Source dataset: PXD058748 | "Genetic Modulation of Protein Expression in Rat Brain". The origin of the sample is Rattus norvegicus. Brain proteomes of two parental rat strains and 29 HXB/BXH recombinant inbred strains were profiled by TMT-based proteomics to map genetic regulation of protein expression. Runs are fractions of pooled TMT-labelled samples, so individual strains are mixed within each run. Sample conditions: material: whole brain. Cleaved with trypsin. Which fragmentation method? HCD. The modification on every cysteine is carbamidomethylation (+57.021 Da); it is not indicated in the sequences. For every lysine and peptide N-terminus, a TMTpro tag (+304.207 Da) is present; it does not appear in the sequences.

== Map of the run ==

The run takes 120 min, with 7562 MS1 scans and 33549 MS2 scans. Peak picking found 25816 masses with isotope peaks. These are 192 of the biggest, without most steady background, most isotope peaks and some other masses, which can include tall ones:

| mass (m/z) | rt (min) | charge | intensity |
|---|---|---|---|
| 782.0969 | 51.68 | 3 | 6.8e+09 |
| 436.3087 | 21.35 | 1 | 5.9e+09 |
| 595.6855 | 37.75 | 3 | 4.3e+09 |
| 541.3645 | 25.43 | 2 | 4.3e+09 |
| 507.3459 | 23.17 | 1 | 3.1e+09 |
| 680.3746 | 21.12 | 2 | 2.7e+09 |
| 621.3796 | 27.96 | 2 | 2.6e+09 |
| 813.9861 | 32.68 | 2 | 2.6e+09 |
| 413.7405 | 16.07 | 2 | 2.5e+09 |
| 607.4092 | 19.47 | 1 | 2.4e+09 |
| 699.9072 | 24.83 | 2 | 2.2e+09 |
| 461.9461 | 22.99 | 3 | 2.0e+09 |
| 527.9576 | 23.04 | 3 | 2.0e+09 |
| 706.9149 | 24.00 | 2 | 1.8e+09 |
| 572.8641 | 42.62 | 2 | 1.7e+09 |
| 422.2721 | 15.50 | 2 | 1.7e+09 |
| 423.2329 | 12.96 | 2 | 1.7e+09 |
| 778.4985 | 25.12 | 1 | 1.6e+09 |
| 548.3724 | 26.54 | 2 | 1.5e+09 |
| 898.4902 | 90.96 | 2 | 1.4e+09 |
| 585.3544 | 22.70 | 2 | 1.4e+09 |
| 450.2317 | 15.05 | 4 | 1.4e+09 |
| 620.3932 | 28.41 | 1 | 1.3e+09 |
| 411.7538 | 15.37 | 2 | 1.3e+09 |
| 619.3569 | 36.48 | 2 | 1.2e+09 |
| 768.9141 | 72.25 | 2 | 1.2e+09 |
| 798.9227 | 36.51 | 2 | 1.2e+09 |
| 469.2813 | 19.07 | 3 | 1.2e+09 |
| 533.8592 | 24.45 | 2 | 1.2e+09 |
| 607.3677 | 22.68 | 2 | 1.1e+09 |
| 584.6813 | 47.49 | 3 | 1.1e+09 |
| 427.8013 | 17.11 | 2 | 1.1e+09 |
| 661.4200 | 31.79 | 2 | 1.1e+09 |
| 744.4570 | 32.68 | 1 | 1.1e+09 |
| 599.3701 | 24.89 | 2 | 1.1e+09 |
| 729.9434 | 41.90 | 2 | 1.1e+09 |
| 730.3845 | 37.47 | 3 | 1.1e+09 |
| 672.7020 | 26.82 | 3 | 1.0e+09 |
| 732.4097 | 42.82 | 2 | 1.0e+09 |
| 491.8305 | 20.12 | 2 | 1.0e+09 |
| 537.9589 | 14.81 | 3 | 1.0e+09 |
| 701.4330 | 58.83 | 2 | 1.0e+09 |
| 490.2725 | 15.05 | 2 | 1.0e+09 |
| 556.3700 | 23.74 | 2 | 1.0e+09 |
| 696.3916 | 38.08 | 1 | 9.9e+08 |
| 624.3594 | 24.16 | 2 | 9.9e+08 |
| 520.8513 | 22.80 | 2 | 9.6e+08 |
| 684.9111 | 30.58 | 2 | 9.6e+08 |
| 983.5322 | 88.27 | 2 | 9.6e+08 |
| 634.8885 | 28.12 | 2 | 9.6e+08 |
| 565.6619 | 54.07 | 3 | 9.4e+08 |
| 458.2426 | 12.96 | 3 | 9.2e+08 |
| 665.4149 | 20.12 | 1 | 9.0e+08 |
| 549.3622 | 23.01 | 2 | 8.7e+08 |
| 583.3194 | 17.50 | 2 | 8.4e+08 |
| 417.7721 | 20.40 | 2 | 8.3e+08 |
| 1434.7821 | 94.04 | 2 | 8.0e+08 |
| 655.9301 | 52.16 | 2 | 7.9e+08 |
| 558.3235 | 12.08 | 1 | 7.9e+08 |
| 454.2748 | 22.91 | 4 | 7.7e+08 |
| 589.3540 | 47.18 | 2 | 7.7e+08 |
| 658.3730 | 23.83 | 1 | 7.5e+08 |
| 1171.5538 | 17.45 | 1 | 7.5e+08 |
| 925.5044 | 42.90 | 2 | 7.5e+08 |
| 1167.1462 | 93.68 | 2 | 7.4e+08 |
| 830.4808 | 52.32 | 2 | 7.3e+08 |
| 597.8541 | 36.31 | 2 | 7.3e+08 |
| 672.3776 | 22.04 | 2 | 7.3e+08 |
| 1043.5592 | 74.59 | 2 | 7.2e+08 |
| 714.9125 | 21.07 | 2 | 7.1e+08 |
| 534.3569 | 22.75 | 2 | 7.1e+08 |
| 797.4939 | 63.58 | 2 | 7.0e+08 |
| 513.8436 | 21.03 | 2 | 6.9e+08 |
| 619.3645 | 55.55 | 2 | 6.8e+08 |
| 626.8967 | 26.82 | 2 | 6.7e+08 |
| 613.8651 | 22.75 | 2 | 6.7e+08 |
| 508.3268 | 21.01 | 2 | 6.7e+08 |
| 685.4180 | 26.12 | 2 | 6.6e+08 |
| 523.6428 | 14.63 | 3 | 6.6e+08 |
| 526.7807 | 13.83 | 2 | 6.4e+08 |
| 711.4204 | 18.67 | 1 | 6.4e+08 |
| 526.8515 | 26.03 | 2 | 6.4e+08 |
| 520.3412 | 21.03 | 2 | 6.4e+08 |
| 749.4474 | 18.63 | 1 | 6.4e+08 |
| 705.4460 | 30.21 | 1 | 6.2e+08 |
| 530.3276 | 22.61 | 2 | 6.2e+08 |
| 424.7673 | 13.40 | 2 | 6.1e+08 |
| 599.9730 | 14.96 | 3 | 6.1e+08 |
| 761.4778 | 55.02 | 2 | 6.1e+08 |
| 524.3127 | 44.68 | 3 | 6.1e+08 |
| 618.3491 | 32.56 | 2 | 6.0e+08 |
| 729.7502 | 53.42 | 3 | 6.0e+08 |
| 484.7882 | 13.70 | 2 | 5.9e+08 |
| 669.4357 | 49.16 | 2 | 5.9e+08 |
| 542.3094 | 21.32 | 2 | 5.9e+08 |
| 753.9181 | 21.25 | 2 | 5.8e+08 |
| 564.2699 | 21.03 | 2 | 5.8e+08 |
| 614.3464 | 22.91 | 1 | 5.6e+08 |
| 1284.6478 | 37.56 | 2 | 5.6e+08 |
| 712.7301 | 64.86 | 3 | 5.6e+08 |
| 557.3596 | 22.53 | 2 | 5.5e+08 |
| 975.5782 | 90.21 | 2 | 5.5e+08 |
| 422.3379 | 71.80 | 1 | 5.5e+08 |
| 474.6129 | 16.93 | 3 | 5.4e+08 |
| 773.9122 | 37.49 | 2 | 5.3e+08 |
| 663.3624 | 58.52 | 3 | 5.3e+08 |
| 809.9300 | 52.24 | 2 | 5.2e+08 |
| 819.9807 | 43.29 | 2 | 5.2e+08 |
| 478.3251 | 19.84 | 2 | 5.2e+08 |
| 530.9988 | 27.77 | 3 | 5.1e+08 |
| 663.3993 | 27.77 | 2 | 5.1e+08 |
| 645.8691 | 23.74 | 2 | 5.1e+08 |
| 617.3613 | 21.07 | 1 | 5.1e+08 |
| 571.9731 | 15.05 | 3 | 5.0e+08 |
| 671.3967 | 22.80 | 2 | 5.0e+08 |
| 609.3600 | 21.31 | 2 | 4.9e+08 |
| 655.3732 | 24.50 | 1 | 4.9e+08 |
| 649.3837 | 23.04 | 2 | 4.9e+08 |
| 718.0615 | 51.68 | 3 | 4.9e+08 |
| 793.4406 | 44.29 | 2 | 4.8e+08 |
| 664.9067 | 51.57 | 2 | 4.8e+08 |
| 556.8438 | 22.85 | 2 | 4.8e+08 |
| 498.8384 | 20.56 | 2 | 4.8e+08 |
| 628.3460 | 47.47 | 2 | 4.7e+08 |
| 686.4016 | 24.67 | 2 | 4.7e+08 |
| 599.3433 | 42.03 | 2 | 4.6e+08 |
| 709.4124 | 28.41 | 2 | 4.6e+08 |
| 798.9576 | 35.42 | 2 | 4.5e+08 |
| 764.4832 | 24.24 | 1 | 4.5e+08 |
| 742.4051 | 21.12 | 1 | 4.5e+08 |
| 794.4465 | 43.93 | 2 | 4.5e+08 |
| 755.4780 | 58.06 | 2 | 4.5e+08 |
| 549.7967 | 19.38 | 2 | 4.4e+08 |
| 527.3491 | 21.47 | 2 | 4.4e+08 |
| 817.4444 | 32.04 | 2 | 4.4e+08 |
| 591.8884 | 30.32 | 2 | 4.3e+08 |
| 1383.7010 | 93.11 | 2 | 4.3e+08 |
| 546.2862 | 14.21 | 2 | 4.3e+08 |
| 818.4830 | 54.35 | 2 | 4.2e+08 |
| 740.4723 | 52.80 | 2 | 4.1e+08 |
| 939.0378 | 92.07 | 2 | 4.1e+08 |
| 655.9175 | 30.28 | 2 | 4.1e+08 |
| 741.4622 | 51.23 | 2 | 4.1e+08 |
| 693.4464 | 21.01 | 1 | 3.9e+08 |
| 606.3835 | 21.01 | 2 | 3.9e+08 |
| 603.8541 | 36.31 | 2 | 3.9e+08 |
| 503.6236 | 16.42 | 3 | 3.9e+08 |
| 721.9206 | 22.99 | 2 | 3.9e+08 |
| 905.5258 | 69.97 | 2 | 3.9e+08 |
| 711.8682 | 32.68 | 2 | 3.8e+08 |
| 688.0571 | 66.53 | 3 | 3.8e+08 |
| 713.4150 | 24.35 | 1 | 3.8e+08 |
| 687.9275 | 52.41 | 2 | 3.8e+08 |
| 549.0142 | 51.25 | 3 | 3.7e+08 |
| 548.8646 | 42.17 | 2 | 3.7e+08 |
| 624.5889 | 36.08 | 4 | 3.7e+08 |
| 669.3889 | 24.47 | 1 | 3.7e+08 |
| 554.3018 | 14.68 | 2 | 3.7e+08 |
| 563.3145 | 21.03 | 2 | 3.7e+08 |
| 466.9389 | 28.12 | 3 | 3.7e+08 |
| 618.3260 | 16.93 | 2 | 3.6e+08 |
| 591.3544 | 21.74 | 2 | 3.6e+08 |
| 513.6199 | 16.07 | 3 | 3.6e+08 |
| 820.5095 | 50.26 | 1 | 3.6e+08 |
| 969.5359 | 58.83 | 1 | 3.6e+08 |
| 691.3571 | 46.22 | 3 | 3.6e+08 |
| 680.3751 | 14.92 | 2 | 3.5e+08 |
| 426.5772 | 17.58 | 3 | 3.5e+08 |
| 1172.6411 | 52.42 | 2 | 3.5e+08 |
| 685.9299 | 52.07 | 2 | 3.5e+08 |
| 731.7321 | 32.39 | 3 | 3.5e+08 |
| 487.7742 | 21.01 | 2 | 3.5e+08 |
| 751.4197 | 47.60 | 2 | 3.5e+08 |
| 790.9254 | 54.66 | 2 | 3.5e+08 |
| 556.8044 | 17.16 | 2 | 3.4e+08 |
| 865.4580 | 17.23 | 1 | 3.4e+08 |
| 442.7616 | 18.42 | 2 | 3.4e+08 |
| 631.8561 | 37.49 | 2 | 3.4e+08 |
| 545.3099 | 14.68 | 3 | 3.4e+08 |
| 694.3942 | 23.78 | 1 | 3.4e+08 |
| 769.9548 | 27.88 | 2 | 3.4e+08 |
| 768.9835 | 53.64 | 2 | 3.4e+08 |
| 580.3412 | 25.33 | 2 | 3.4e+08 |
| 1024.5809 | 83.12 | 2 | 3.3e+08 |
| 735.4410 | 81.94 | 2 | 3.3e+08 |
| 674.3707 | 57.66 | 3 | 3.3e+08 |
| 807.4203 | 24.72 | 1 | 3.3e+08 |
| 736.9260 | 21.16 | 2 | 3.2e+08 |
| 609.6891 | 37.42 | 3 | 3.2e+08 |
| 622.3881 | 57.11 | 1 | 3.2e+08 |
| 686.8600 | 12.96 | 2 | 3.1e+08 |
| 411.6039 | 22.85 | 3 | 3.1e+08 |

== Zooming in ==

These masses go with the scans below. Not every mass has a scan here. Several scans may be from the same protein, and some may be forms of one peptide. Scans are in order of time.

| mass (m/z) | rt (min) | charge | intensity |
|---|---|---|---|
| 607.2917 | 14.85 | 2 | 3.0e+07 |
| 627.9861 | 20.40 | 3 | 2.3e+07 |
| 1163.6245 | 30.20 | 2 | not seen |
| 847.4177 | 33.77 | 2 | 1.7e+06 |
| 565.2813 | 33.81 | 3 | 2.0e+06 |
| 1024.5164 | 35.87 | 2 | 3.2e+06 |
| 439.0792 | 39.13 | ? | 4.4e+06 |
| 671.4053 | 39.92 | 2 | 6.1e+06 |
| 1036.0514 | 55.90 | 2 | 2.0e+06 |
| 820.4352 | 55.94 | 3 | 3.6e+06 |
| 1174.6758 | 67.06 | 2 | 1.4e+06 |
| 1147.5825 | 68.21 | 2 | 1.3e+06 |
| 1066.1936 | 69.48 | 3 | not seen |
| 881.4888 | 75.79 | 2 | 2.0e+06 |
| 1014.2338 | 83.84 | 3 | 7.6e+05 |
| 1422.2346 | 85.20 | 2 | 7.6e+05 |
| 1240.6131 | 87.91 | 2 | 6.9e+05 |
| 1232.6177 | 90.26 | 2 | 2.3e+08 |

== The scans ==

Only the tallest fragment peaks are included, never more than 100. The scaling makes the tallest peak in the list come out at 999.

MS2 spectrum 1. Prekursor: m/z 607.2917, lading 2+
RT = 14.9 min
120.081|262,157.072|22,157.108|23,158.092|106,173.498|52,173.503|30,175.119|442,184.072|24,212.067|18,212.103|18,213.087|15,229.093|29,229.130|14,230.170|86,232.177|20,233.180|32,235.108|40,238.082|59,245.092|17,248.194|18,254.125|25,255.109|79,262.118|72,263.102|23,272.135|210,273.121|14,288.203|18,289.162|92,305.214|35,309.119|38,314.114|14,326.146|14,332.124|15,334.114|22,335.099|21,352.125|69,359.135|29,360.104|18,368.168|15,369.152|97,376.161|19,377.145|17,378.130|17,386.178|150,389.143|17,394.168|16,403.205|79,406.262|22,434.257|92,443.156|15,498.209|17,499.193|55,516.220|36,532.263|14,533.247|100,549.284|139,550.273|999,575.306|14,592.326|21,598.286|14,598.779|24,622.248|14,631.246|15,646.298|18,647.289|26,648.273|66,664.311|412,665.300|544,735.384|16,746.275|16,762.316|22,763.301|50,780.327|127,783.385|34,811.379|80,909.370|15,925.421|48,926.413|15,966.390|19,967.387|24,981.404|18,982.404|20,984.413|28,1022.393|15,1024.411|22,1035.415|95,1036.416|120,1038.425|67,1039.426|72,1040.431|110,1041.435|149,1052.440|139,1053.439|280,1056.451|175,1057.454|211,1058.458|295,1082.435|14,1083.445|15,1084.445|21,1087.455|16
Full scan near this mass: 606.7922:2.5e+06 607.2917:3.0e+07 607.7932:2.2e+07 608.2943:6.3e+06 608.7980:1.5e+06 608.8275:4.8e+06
Peptide call: EDDFNNR, probability 99%
Source protein: Mitochondrial disaggregase (Clpb, Q9WTT2)
Marked peaks: {"120.081": "imm(F)", "157.108": "y1-H2O", "158.092": "y1-NH3", "175.119": "y1", "229.093": "int NN", "235.108": "int DF-CO", "262.118": "int FN", "263.102": "int DF", "272.135": "y2-NH3", "289.162": "y2", "305.214": "whole tag", "376.161": "int FNN", "377.145": "int DFN", "378.130": "int DDF", "386.178": "y3-NH3", "403.205": "y3", "406.262": "a1", "434.257": "b1", "532.263": "y4-H2O", "533.247": "y4-NH3", "549.284": "b2", "550.273": "y4", "598.286": "parent-H2O++", "598.779": "parent-NH3++", "646.298": "b3-H2O", "647.289": "y5-H2O", "648.273": "y5-NH3", "664.311": "b3", "665.300": "y5", "762.316": "y6-H2O", "763.301": "y6-NH3", "780.327": "y6", "783.385": "a4", "811.379": "b4", "925.421": "b5"}

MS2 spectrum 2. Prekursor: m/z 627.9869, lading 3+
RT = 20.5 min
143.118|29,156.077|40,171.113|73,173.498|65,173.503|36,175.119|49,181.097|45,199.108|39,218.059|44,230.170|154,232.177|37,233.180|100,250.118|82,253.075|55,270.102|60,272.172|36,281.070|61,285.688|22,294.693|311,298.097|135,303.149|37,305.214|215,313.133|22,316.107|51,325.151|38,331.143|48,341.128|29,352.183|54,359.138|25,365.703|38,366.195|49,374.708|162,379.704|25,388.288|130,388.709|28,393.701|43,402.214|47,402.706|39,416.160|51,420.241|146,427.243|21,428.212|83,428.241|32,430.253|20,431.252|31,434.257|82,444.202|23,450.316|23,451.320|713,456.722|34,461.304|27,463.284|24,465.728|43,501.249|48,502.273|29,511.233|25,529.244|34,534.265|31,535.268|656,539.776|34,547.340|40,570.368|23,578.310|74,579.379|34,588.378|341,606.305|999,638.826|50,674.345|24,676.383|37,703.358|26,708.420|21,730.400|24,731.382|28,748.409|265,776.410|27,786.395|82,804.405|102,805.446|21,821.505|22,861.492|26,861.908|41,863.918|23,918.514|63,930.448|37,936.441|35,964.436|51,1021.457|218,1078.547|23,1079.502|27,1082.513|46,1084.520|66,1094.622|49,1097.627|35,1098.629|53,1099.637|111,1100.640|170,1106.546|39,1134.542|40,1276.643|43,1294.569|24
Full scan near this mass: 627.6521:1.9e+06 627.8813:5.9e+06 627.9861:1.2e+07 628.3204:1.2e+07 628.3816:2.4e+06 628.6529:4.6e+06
Peptide call: DDAPTCGICHK, probability 99%
Source protein: Regulating synaptic membrane exocytosis protein 1 (Rims1, Q9JIR4)
Marked peaks: {"143.118": "int GI-CO", "171.113": "int GI", "181.097": "int PT-H2O", "199.108": "int PT", "218.059": "int CG", "270.102": "int CH-CO", "294.693": "y2++", "298.097": "int CH", "305.214": "whole tag", "331.143": "int CGI", "341.128": "int PTC-H2O", "359.138": "int PTC", "366.195": "y3-NH3++", "374.708": "y3++", "416.160": "int PTCG", "420.241": "b1", "431.252": "y4++", "451.320": "y1", "529.244": "int PTCGI", "535.268": "b2", "539.776": "y6++", "570.368": "y2-H2O", "578.310": "a3", "588.378": "y2", "606.305": "b3", "638.826": "y8++", "674.345": "y9++", "703.358": "b4", "730.400": "y3-H2O", "731.382": "y3-NH3", "748.409": "y3", "776.410": "a5", "786.395": "b5-H2O", "804.405": "b5", "861.492": "y4", "918.514": "y5", "936.441": "a6", "964.436": "b6", "1021.457": "b7", "1078.547": "y6", "1106.546": "a8", "1134.542": "b8", "1276.643": "y8", "1294.569": "b9"}

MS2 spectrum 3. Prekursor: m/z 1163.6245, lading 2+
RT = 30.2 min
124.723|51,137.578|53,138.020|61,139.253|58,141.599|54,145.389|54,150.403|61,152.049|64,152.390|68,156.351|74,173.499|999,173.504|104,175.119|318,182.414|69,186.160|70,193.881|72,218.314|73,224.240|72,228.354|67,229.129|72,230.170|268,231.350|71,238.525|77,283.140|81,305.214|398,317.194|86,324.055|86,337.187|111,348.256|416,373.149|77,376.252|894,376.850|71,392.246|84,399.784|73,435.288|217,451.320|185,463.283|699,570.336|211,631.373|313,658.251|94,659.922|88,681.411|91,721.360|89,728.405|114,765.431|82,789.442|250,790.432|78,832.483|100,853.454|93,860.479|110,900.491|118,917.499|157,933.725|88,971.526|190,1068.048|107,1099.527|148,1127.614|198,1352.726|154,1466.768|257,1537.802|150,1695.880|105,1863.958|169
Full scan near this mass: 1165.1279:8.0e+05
Peptide call: ASPAGTAGGPGAGVATAGTGPVAAR, probability 99%
Source protein: Transcription initiation factor TFIID subunit 10 (Taf10, A6I7M8)
Marked peaks: {"175.119": "y1", "229.129": "y2-NH3", "283.140": "int AGGP", "305.214": "whole tag", "317.194": "y3", "348.256": "a1", "376.252": "b1", "435.288": "a2", "463.283": "b2", "570.336": "y6", "631.373": "b4", "728.405": "y8", "789.442": "b6", "832.483": "a7", "860.479": "b7", "900.491": "y10", "917.499": "b8", "971.526": "y11", "1127.614": "y13", "1352.726": "y16", "1466.768": "y18", "1537.802": "y19", "1695.880": "y21", "1863.958": "y23"}

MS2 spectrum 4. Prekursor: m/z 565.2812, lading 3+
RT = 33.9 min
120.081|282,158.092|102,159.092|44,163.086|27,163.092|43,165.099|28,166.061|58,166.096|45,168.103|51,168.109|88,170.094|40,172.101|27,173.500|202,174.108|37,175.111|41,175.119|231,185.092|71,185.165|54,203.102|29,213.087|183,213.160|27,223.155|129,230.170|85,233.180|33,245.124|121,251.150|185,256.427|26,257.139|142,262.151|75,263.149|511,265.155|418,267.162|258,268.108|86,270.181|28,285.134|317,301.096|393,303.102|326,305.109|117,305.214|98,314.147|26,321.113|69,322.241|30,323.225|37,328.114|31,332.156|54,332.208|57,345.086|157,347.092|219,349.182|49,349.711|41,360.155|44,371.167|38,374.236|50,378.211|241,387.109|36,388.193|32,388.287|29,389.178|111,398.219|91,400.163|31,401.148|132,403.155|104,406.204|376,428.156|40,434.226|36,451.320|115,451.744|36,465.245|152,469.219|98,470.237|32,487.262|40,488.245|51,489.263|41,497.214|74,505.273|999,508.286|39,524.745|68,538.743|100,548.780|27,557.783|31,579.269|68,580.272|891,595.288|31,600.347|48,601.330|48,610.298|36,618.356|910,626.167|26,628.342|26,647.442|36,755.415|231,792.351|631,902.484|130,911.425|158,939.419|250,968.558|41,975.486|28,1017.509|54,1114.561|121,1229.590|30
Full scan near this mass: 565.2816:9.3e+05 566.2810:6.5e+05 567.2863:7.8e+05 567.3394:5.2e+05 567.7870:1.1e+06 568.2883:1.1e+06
Peptide call: CDPDFHLVGSSR, probability 99%
Source protein: Gamma-aminobutyric acid type B receptor subunit 1 (Gabbr1, Q9Z0U4)
Marked peaks: {"120.081": "imm(F)", "158.092": "y1-NH3", "175.119": "y1", "185.092": "int DP-CO", "185.165": "int LV-CO", "213.087": "int DP", "213.160": "int LV", "223.155": "int HL-CO", "245.124": "y2-NH3", "251.150": "int HL", "257.139": "int FH-CO", "262.151": "y2", "270.181": "int LVG", "285.134": "int FH", "305.214": "whole tag", "328.114": "int DPD", "332.156": "y3-NH3", "349.182": "y3", "360.155": "int PDF", "378.211": "y7++", "388.193": "y4-H2O", "389.178": "y4-NH3", "398.219": "int FHL", "400.163": "int DFH", "406.204": "y4", "451.744": "y8++", "465.245": "b1", "487.262": "y5-H2O", "488.245": "y5-NH3", "497.214": "int PDFH", "505.273": "y5", "538.743": "b6++", "548.780": "y10-H2O++", "557.783": "y10++", "580.272": "b2", "595.288": "b7++", "600.347": "y6-H2O", "601.330": "y6-NH3", "610.298": "int PDFHL", "618.356": "y6", "755.415": "y7", "792.351": "b4", "902.484": "y8", "911.425": "a5", "939.419": "b5", "1017.509": "y9", "1114.561": "y10", "1229.590": "y11"}

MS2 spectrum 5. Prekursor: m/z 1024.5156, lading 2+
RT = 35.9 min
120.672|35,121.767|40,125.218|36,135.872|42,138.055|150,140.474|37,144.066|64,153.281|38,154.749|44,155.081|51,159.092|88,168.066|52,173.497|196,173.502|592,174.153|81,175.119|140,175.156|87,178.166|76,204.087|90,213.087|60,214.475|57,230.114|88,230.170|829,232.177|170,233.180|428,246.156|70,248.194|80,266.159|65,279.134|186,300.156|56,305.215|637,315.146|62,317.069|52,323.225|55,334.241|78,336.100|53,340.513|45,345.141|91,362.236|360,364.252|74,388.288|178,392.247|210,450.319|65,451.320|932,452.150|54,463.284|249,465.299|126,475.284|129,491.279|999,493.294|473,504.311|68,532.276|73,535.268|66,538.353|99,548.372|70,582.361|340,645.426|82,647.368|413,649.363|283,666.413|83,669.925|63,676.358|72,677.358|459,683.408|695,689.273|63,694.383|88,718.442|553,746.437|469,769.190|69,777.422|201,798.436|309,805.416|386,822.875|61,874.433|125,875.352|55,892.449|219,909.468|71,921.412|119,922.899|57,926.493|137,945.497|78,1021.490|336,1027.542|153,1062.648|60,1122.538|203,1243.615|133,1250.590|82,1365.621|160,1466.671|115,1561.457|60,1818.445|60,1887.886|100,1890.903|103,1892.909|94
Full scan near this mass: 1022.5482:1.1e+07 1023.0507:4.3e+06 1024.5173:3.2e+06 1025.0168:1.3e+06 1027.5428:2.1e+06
Peptide call: GEWQSETQDTMK, probability 99%
Source protein: Gamma-aminobutyric acid type B receptor subunit 1 (Gabbr1, Q9Z0U4)
Marked peaks: {"159.092": "imm(W)", "230.114": "int TQ", "305.215": "whole tag", "315.146": "int WQ", "334.241": "a1", "345.141": "int QSE", "362.236": "b1", "451.320": "y1", "463.284": "a2", "491.279": "b2", "582.361": "y2", "649.363": "a3", "677.358": "b3", "683.408": "y3", "777.422": "a4", "798.436": "y4", "805.416": "b4", "874.433": "b5-H2O", "892.449": "b5", "909.468": "y5-NH3", "926.493": "y5", "1021.490": "b6", "1027.542": "y6", "1122.538": "b7", "1243.615": "y8", "1250.590": "b8", "1365.621": "b9", "1466.671": "b10"}

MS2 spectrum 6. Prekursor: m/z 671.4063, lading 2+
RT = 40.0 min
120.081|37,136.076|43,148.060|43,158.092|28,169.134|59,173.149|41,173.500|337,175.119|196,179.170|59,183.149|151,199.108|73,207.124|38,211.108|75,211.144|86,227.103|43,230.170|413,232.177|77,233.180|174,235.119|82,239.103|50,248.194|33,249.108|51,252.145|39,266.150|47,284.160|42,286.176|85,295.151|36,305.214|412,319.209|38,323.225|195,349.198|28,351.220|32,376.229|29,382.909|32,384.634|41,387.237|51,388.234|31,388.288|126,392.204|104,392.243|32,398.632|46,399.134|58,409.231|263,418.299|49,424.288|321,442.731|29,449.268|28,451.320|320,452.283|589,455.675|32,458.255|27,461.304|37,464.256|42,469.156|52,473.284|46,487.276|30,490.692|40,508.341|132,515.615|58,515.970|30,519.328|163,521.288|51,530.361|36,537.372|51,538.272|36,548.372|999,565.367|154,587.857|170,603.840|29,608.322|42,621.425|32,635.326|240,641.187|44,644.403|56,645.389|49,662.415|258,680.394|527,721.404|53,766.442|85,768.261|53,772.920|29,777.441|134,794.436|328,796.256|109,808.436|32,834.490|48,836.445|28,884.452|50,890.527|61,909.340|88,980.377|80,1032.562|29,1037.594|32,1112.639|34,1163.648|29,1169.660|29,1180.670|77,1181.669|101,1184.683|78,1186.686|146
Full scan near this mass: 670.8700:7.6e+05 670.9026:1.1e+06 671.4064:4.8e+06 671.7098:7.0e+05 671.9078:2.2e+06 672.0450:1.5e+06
Peptide call: FLPDGGK, probability 99%
Source protein: Ribonuclease 3 (Drosha, E9PTR3)
Marked peaks: {"120.081": "imm(F)", "305.214": "whole tag", "424.288": "a1", "451.320": "y1", "452.283": "b1", "508.341": "y2", "537.372": "a2", "565.367": "b2", "644.403": "b3-H2O", "662.415": "b3", "680.394": "y4", "777.441": "b4", "890.527": "y6"}

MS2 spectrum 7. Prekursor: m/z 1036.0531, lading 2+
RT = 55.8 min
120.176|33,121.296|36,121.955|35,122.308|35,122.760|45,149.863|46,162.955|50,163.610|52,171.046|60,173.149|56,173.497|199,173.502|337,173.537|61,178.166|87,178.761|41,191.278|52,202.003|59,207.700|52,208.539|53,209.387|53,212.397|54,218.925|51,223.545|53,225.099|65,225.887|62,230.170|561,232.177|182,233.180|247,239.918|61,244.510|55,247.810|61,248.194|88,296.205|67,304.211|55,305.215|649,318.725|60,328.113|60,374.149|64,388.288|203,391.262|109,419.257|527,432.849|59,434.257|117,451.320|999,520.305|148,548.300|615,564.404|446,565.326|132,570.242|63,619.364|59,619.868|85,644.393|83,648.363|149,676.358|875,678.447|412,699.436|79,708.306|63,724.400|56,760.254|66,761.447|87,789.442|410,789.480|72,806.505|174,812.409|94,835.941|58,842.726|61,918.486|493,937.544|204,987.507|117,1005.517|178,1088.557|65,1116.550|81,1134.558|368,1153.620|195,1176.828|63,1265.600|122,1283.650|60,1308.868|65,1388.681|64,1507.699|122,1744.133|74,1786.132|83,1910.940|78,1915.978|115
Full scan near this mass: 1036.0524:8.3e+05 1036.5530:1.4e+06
Peptide call: NEQLESEMQNLK, probability 99%
Source protein: Golgin B1 (Golgb1, G3V6A8)
Marked peaks: {"305.215": "whole tag", "374.149": "int MQN", "391.262": "a1", "419.257": "b1", "451.320": "y1", "520.305": "a2", "548.300": "b2", "564.404": "y2", "648.363": "a3", "676.358": "b3", "678.447": "y3", "761.447": "a4", "789.442": "b4", "789.480": "y4-NH3", "806.505": "y4", "918.486": "b5", "937.544": "y5", "987.507": "b6-H2O", "1005.517": "b6", "1116.550": "b7-H2O", "1134.558": "b7", "1153.620": "y7", "1265.600": "b8", "1507.699": "b10"}

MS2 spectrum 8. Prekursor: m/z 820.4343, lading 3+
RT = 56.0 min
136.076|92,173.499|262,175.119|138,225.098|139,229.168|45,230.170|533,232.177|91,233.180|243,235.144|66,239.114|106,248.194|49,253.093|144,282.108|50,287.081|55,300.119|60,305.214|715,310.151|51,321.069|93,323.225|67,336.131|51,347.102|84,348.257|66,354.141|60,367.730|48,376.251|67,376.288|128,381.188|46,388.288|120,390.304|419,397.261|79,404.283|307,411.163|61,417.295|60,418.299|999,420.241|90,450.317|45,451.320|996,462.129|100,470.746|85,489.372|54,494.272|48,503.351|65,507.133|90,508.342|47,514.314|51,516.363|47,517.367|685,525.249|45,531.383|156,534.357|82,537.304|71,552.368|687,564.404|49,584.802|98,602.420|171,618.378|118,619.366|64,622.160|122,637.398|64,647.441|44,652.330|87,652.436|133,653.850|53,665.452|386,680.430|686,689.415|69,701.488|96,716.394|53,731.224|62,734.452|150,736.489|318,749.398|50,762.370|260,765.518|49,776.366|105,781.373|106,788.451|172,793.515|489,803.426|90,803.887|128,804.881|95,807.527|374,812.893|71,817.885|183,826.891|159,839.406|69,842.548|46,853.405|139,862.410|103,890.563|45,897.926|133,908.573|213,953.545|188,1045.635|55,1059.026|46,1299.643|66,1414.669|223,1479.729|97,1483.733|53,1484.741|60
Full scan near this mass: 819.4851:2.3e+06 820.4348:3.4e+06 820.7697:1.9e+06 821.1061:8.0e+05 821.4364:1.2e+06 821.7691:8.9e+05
Peptide call: IVYICCGEDHTAALTK, probability 99%
Source protein: Probable E3 ubiquitin-protein ligase HERC4 (Herc4, Q5PQN1)
Marked peaks: {"136.076": "imm(Y)", "225.098": "int DH-CO", "239.114": "int HT", "253.093": "int DH", "305.214": "whole tag", "310.151": "int HTA", "321.069": "int CC", "336.131": "int DHT-H2O", "347.102": "int CGE", "354.141": "int DHT", "381.188": "int HTAA", "390.304": "a1", "418.299": "b1", "451.320": "y1", "462.129": "int CGED", "489.372": "a2", "507.133": "int CCGE", "514.314": "y7-H2O++", "517.367": "b2", "534.357": "y2-H2O", "552.368": "y2", "647.441": "y3-H2O", "652.436": "a3", "665.452": "y3", "680.430": "b3", "736.489": "y4", "765.518": "a4", "776.366": "b10++", "793.515": "b4", "807.527": "y5", "817.885": "b11-H2O++", "826.891": "b11++", "853.405": "b12-H2O++", "862.410": "b12++", "890.563": "y6-H2O", "897.926": "b13++", "908.573": "y6", "953.545": "b5", "1045.635": "y7", "1299.643": "b8", "1414.669": "b9"}

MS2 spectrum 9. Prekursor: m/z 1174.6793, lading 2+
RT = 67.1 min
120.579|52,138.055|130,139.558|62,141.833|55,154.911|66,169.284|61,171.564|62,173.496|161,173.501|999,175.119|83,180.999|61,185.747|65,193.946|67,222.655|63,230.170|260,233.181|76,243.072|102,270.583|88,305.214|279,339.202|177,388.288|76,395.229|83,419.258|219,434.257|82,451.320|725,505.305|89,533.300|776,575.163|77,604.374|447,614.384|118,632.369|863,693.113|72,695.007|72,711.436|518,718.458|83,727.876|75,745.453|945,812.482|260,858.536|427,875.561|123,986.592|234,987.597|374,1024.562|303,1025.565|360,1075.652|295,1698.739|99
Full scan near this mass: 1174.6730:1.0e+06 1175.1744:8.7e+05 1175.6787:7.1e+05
Peptide call: NNVILQPLQPDTPYK, probability 99%
Source protein: Collagen type XII alpha 1 chain (Col12a1, A0A0G2KAJ7)
Marked peaks: {"305.214": "whole tag", "339.202": "int LQP", "419.258": "b1", "451.320": "y1", "505.305": "a2", "533.300": "b2", "604.374": "a3", "614.384": "y2", "632.369": "b3", "711.436": "y3", "745.453": "b4", "812.482": "y4", "858.536": "b5", "986.592": "b6", "1024.562": "y6", "1025.565": "y6 isotope"}

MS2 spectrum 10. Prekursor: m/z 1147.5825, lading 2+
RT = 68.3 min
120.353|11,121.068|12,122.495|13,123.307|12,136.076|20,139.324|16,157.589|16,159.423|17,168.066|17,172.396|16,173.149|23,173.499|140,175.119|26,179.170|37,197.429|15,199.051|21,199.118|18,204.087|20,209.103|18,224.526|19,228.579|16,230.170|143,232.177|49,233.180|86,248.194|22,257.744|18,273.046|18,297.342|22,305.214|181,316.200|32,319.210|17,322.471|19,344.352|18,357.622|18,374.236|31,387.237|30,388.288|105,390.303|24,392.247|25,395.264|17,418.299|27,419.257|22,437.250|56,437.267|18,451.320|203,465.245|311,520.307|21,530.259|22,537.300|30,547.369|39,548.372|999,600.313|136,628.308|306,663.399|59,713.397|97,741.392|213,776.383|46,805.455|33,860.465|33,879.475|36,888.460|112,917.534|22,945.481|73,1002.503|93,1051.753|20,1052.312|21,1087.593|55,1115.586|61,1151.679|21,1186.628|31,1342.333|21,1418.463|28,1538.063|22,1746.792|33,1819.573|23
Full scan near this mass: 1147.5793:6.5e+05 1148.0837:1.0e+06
Peptide call: CYLFGGLANDSEDPK, probability 99%
Source protein: Host cell factor 1 (Hcfc1, D3ZN95)
Marked peaks: {"136.076": "imm(Y)", "305.214": "whole tag", "437.250": "a1", "451.320": "y1", "465.245": "b1", "548.372": "y2", "600.313": "a2", "628.308": "b2", "663.399": "y3", "713.397": "a3", "741.392": "b3", "860.465": "a4", "879.475": "y5", "888.460": "b4", "945.481": "b5", "1002.503": "b6", "1087.593": "a7", "1115.586": "b7", "1186.628": "b8", "1746.792": "b13"}

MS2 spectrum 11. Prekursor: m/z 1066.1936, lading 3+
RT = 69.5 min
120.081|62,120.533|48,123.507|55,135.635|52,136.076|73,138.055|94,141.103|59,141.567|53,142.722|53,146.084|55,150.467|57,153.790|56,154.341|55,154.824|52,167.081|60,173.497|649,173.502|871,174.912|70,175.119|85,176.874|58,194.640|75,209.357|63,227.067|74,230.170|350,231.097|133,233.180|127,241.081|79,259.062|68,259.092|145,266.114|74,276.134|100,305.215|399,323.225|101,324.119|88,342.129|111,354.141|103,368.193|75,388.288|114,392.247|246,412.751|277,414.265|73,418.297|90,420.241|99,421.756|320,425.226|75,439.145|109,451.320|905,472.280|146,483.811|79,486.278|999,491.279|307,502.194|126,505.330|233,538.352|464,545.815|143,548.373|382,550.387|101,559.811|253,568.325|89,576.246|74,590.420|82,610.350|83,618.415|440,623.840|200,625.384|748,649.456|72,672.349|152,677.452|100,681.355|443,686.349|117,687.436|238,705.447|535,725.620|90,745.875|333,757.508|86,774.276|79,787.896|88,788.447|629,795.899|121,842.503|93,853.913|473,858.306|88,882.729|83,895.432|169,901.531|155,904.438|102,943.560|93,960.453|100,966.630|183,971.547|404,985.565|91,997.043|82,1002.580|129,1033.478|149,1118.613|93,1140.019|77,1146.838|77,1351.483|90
Peptide call: SLLSHEFQDETDTEEETLYSSK, probability 99%
Source protein: Carboxypeptidase D (Cpd, Q9JHW1)
Marked peaks: {"120.081": "imm(F)", "136.076": "imm(Y)", "231.097": "int ET", "241.081": "int EE-H2O", "259.092": "int EE", "276.134": "int FQ", "305.215": "whole tag", "354.141": "int SHE", "392.247": "b1", "412.751": "b5-H2O++", "421.756": "b5++", "451.320": "y1", "486.278": "b6++", "505.330": "b2", "538.352": "y2", "559.811": "b7++", "590.420": "a3", "618.415": "b3", "623.840": "b8++", "625.384": "y3", "672.349": "b9-H2O++", "677.452": "a4", "681.355": "b9++", "686.349": "y9-H2O++", "687.436": "b4-H2O", "705.447": "b4", "745.875": "b10++", "788.447": "y4", "842.503": "b5", "853.913": "b12++", "895.432": "b13-H2O++", "901.531": "y5", "904.438": "b13++", "960.453": "b14-NH3++", "971.547": "b6", "1002.580": "y6", "1033.478": "b15++", "1118.613": "b7", "1140.019": "b17-NH3++"}

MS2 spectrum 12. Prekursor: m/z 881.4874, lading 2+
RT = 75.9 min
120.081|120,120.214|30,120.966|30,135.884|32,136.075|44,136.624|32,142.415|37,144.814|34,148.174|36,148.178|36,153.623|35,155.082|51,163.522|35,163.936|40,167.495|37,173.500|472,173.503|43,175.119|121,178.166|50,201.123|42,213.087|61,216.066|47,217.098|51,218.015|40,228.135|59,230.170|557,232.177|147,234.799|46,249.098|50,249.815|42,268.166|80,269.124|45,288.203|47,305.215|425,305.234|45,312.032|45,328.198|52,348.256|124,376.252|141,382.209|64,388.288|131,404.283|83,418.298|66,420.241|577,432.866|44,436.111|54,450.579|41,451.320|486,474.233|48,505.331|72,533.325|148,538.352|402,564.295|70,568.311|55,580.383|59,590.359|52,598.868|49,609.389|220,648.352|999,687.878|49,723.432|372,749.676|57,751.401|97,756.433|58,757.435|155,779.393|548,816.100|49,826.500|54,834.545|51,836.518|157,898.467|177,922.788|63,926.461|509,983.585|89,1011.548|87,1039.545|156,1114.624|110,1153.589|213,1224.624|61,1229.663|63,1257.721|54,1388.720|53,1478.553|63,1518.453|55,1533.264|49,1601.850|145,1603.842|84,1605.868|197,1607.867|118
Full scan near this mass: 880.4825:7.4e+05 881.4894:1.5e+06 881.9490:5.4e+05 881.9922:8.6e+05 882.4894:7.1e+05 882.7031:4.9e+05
Peptide call: DLDMFINASK, probability 99%
Source protein: Attractin (Atrn, Q99J86)
Marked peaks: {"120.081": "imm(F)", "228.135": "int IN", "305.215": "whole tag", "420.241": "b1", "451.320": "y1", "505.331": "a2", "533.325": "b2", "538.352": "y2", "609.389": "y3", "648.352": "b3", "723.432": "y4", "751.401": "a4", "779.393": "b4", "836.518": "y5", "898.467": "a5", "926.461": "b5", "983.585": "y6", "1011.548": "a6", "1039.545": "b6", "1114.624": "y7", "1153.589": "b7", "1224.624": "b8"}

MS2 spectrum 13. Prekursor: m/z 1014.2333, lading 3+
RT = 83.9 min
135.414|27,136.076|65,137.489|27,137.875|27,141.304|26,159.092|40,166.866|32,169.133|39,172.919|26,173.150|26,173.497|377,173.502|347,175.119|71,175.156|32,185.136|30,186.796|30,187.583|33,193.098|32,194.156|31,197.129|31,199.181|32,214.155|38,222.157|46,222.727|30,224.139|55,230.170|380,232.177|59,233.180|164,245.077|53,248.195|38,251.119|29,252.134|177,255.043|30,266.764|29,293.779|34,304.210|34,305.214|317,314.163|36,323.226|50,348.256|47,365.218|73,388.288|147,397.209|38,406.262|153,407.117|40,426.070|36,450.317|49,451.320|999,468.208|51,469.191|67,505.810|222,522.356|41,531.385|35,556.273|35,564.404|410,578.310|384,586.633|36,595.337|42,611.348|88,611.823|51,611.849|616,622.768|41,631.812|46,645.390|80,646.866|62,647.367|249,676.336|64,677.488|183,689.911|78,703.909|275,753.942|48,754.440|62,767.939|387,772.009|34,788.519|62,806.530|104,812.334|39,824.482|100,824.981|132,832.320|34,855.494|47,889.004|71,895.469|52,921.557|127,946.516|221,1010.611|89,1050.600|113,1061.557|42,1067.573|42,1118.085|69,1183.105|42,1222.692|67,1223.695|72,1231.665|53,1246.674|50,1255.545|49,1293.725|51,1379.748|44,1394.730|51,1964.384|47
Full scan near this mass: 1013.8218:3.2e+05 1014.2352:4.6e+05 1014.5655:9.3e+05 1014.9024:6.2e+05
Peptide call: TGDKPDALQLEDVEDELIK, probability 99%
Source protein: Ubiquitin carboxyl-terminal hydrolase MINDY (Mindy4, A0ABK0M5K7)
Marked peaks: {"245.077": "int ED", "305.214": "whole tag", "397.209": "int PDAL", "406.262": "b1", "451.320": "y1", "505.810": "b4++", "564.404": "y2", "578.310": "b3", "611.849": "b6++", "645.390": "int DKP", "647.367": "b7++", "677.488": "y3", "703.909": "b8++", "767.939": "b9++", "788.519": "y4-H2O", "806.530": "y4", "824.482": "b10++", "824.981": "b10++ isotope", "889.004": "b11++", "921.557": "y5", "946.516": "b12++", "1010.611": "b4", "1050.600": "y6", "1118.085": "b15++", "1222.692": "b6", "1223.695": "b6 isotope", "1246.674": "y8-H2O", "1293.725": "b7"}

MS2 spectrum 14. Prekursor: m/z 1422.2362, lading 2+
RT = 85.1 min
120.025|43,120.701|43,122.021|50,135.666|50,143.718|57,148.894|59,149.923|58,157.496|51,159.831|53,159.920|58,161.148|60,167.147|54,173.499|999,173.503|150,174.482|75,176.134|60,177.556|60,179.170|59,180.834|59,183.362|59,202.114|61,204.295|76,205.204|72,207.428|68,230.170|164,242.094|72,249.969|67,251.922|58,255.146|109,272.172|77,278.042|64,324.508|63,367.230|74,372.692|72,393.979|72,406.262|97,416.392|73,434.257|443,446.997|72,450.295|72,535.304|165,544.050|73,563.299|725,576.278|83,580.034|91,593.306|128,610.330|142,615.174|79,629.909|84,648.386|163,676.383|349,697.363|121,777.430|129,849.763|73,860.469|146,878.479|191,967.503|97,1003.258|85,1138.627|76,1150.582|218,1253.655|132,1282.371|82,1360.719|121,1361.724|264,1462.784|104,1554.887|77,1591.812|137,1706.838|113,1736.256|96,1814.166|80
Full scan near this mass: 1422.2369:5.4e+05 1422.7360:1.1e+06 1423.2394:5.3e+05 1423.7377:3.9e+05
Peptide call: EEITTFIDETPLPSPTASPGPSPR, probability 99%
Source protein: G protein-coupled receptor 162 (Gpr162, D4AAS1)
Marked peaks: {"255.146": "y2-NH3", "272.172": "y2", "406.262": "a1", "434.257": "b1", "535.304": "a2", "563.299": "b2", "593.306": "y6-NH3", "610.330": "y6", "648.386": "a3", "676.383": "b3", "697.363": "y7", "777.430": "b4", "860.469": "b5-H2O", "878.479": "b5", "1138.627": "b7", "1150.582": "y12", "1253.655": "b8", "1360.719": "y14"}

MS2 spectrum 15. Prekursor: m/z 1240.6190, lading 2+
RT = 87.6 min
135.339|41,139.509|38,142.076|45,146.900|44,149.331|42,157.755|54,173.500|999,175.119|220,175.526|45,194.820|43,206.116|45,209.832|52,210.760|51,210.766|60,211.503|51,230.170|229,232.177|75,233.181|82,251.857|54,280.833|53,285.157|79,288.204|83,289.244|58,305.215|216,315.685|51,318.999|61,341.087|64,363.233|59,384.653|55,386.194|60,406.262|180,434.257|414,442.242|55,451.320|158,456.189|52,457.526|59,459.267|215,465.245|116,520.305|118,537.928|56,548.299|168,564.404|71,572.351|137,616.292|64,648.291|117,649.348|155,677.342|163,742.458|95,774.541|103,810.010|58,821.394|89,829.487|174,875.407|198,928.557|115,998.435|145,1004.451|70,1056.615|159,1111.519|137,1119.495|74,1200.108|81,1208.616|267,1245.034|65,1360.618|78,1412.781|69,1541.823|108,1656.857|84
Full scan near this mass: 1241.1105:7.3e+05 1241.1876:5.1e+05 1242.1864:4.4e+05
Peptide call: ENEM[Oxidation]DENLEQVSGIIGNLR, probability 99%
Source protein: Synaptosomal-associated protein 25 (Snap25, P60881)
Marked peaks: {"175.119": "y1", "285.157": "int IGN", "288.204": "y2", "305.215": "whole tag", "406.262": "a1", "434.257": "b1", "442.242": "y4-NH3", "459.267": "y4", "520.305": "a2", "548.299": "b2", "572.351": "y5", "649.348": "a3", "677.342": "b3", "742.458": "y7", "829.487": "y8", "875.407": "b5-CH4SO", "928.557": "y9", "1004.451": "b6-CH4SO", "1056.615": "y10", "1208.616": "parent-CH4SO++", "1360.618": "b9-CH4SO", "1412.781": "y13", "1541.823": "y14", "1656.857": "y15"}

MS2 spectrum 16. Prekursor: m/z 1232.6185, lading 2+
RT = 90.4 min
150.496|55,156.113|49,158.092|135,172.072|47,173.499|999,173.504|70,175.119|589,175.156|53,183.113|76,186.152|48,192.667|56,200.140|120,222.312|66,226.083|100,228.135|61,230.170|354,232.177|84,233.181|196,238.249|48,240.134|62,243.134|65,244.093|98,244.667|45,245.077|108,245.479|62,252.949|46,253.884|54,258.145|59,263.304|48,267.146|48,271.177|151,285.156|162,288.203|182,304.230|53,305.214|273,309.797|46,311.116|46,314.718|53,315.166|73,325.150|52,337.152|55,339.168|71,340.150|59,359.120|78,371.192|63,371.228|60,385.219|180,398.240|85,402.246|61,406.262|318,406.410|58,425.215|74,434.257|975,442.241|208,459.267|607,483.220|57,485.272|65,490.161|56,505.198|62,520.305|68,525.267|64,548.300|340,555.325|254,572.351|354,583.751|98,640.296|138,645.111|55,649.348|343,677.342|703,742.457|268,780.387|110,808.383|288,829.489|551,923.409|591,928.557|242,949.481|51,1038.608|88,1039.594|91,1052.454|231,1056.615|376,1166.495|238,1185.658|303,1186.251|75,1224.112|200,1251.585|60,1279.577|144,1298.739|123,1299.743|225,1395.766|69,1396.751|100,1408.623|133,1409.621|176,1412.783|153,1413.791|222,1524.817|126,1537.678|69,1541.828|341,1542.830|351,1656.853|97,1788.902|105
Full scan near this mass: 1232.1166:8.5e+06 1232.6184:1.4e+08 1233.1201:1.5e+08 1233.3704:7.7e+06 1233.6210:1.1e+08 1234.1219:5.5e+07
Compared with scan 15, the neutral mass is about 16.00 Da lighter. Recurring here: scan 15's y5, y7, y8, y9, y10, y13, y14 and y15.
Peptide call: ENEMDENLEQVSGIIGNLR, probability 99%
Source protein: Synaptosomal-associated protein 25 (Snap25, P60881)
Marked peaks: {"158.092": "y1-NH3", "172.072": "int GN", "175.119": "y1", "200.140": "int NL-CO", "226.083": "int NE-H2O", "228.135": "int NL", "240.134": "int SGI-H2O", "243.134": "int LE", "244.093": "int NE", "245.077": "int DE", "258.145": "int SGI", "271.177": "y2-NH3", "285.156": "int IGN", "288.203": "y2", "305.214": "whole tag", "315.166": "int QVS", "359.120": "int DEN", "371.192": "int LEQ", "371.228": "int SGII", "385.219": "y3-NH3", "398.240": "int IIGN", "402.246": "y3", "406.262": "a1", "434.257": "b1", "442.241": "y4-NH3", "459.267": "y4", "490.161": "int NEMD", "520.305": "a2", "548.300": "b2", "555.325": "y5-NH3", "572.351": "y5", "649.348": "a3", "677.342": "b3", "742.457": "y7", "780.387": "a4", "808.383": "b4", "829.489": "y8", "923.409": "b5", "928.557": "y9", "1038.608": "y10-H2O", "1039.594": "y10-NH3", "1052.454": "b6", "1056.615": "y10", "1166.495": "b7", "1185.658": "y11", "1224.112": "parent-NH3++", "1251.585": "a8", "1279.577": "b8", "1298.739": "y12", "1395.766": "y13-NH3", "1408.623": "b9", "1409.621": "b9 isotope", "1412.783": "y13", "1413.791": "y13 isotope", "1541.828": "y14", "1542.830": "y14 isotope", "1656.853": "y15"}

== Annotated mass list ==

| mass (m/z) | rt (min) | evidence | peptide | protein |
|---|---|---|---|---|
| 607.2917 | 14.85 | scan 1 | EDDFNNR | Clpb |
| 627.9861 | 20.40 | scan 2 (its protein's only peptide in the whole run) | DDAPTCGICHK | Rims1 (rests on one peptide) |
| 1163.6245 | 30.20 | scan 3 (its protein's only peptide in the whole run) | ASPAGTAGGPGAGVATAGTGPVAAR | Taf10 (rests on one peptide) |
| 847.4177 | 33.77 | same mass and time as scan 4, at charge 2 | CDPDFHLVGSSR | Gabbr1 |
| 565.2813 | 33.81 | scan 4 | CDPDFHLVGSSR | Gabbr1 |
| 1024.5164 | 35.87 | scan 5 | GEWQSETQDTMK | Gabbr1 |
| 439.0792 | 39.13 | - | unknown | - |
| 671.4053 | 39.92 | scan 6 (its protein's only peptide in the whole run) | FLPDGGK | Drosha (rests on one peptide) |
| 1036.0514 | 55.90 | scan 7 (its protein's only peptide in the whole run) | NEQLESEMQNLK | Golgb1 (rests on one peptide) |
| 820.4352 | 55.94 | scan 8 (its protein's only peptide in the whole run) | IVYICCGEDHTAALTK | Herc4 (rests on one peptide) |
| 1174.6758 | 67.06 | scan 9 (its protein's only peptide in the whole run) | NNVILQPLQPDTPYK | Col12a1 (rests on one peptide) |
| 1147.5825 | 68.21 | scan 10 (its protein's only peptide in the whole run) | CYLFGGLANDSEDPK | Hcfc1 (rests on one peptide) |
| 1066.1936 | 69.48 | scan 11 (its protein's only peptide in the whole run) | SLLSHEFQDETDTEEETLYSSK | Cpd (rests on one peptide) |
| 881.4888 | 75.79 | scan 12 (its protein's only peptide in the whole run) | DLDMFINASK | Atrn (rests on one peptide) |
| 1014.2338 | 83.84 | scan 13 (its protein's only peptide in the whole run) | TGDKPDALQLEDVEDELIK | Mindy4 (rests on one peptide) |
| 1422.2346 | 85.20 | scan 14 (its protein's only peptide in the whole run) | EEITTFIDETPLPSPTASPGPSPR | Gpr162 (rests on one peptide) |
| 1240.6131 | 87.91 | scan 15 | ENEM[Oxidation]DENLEQVSGIIGNLR | Snap25 |
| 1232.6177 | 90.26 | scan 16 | ENEMDENLEQVSGIIGNLR | Snap25 |

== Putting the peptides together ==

- Scans 4 and 5: 2 peptides of Gamma-aminobutyric acid type B receptor subunit 1 (Gabbr1, Q9Z0U4). These scans cover residues 130-141 and 863-874 of its 960 residues.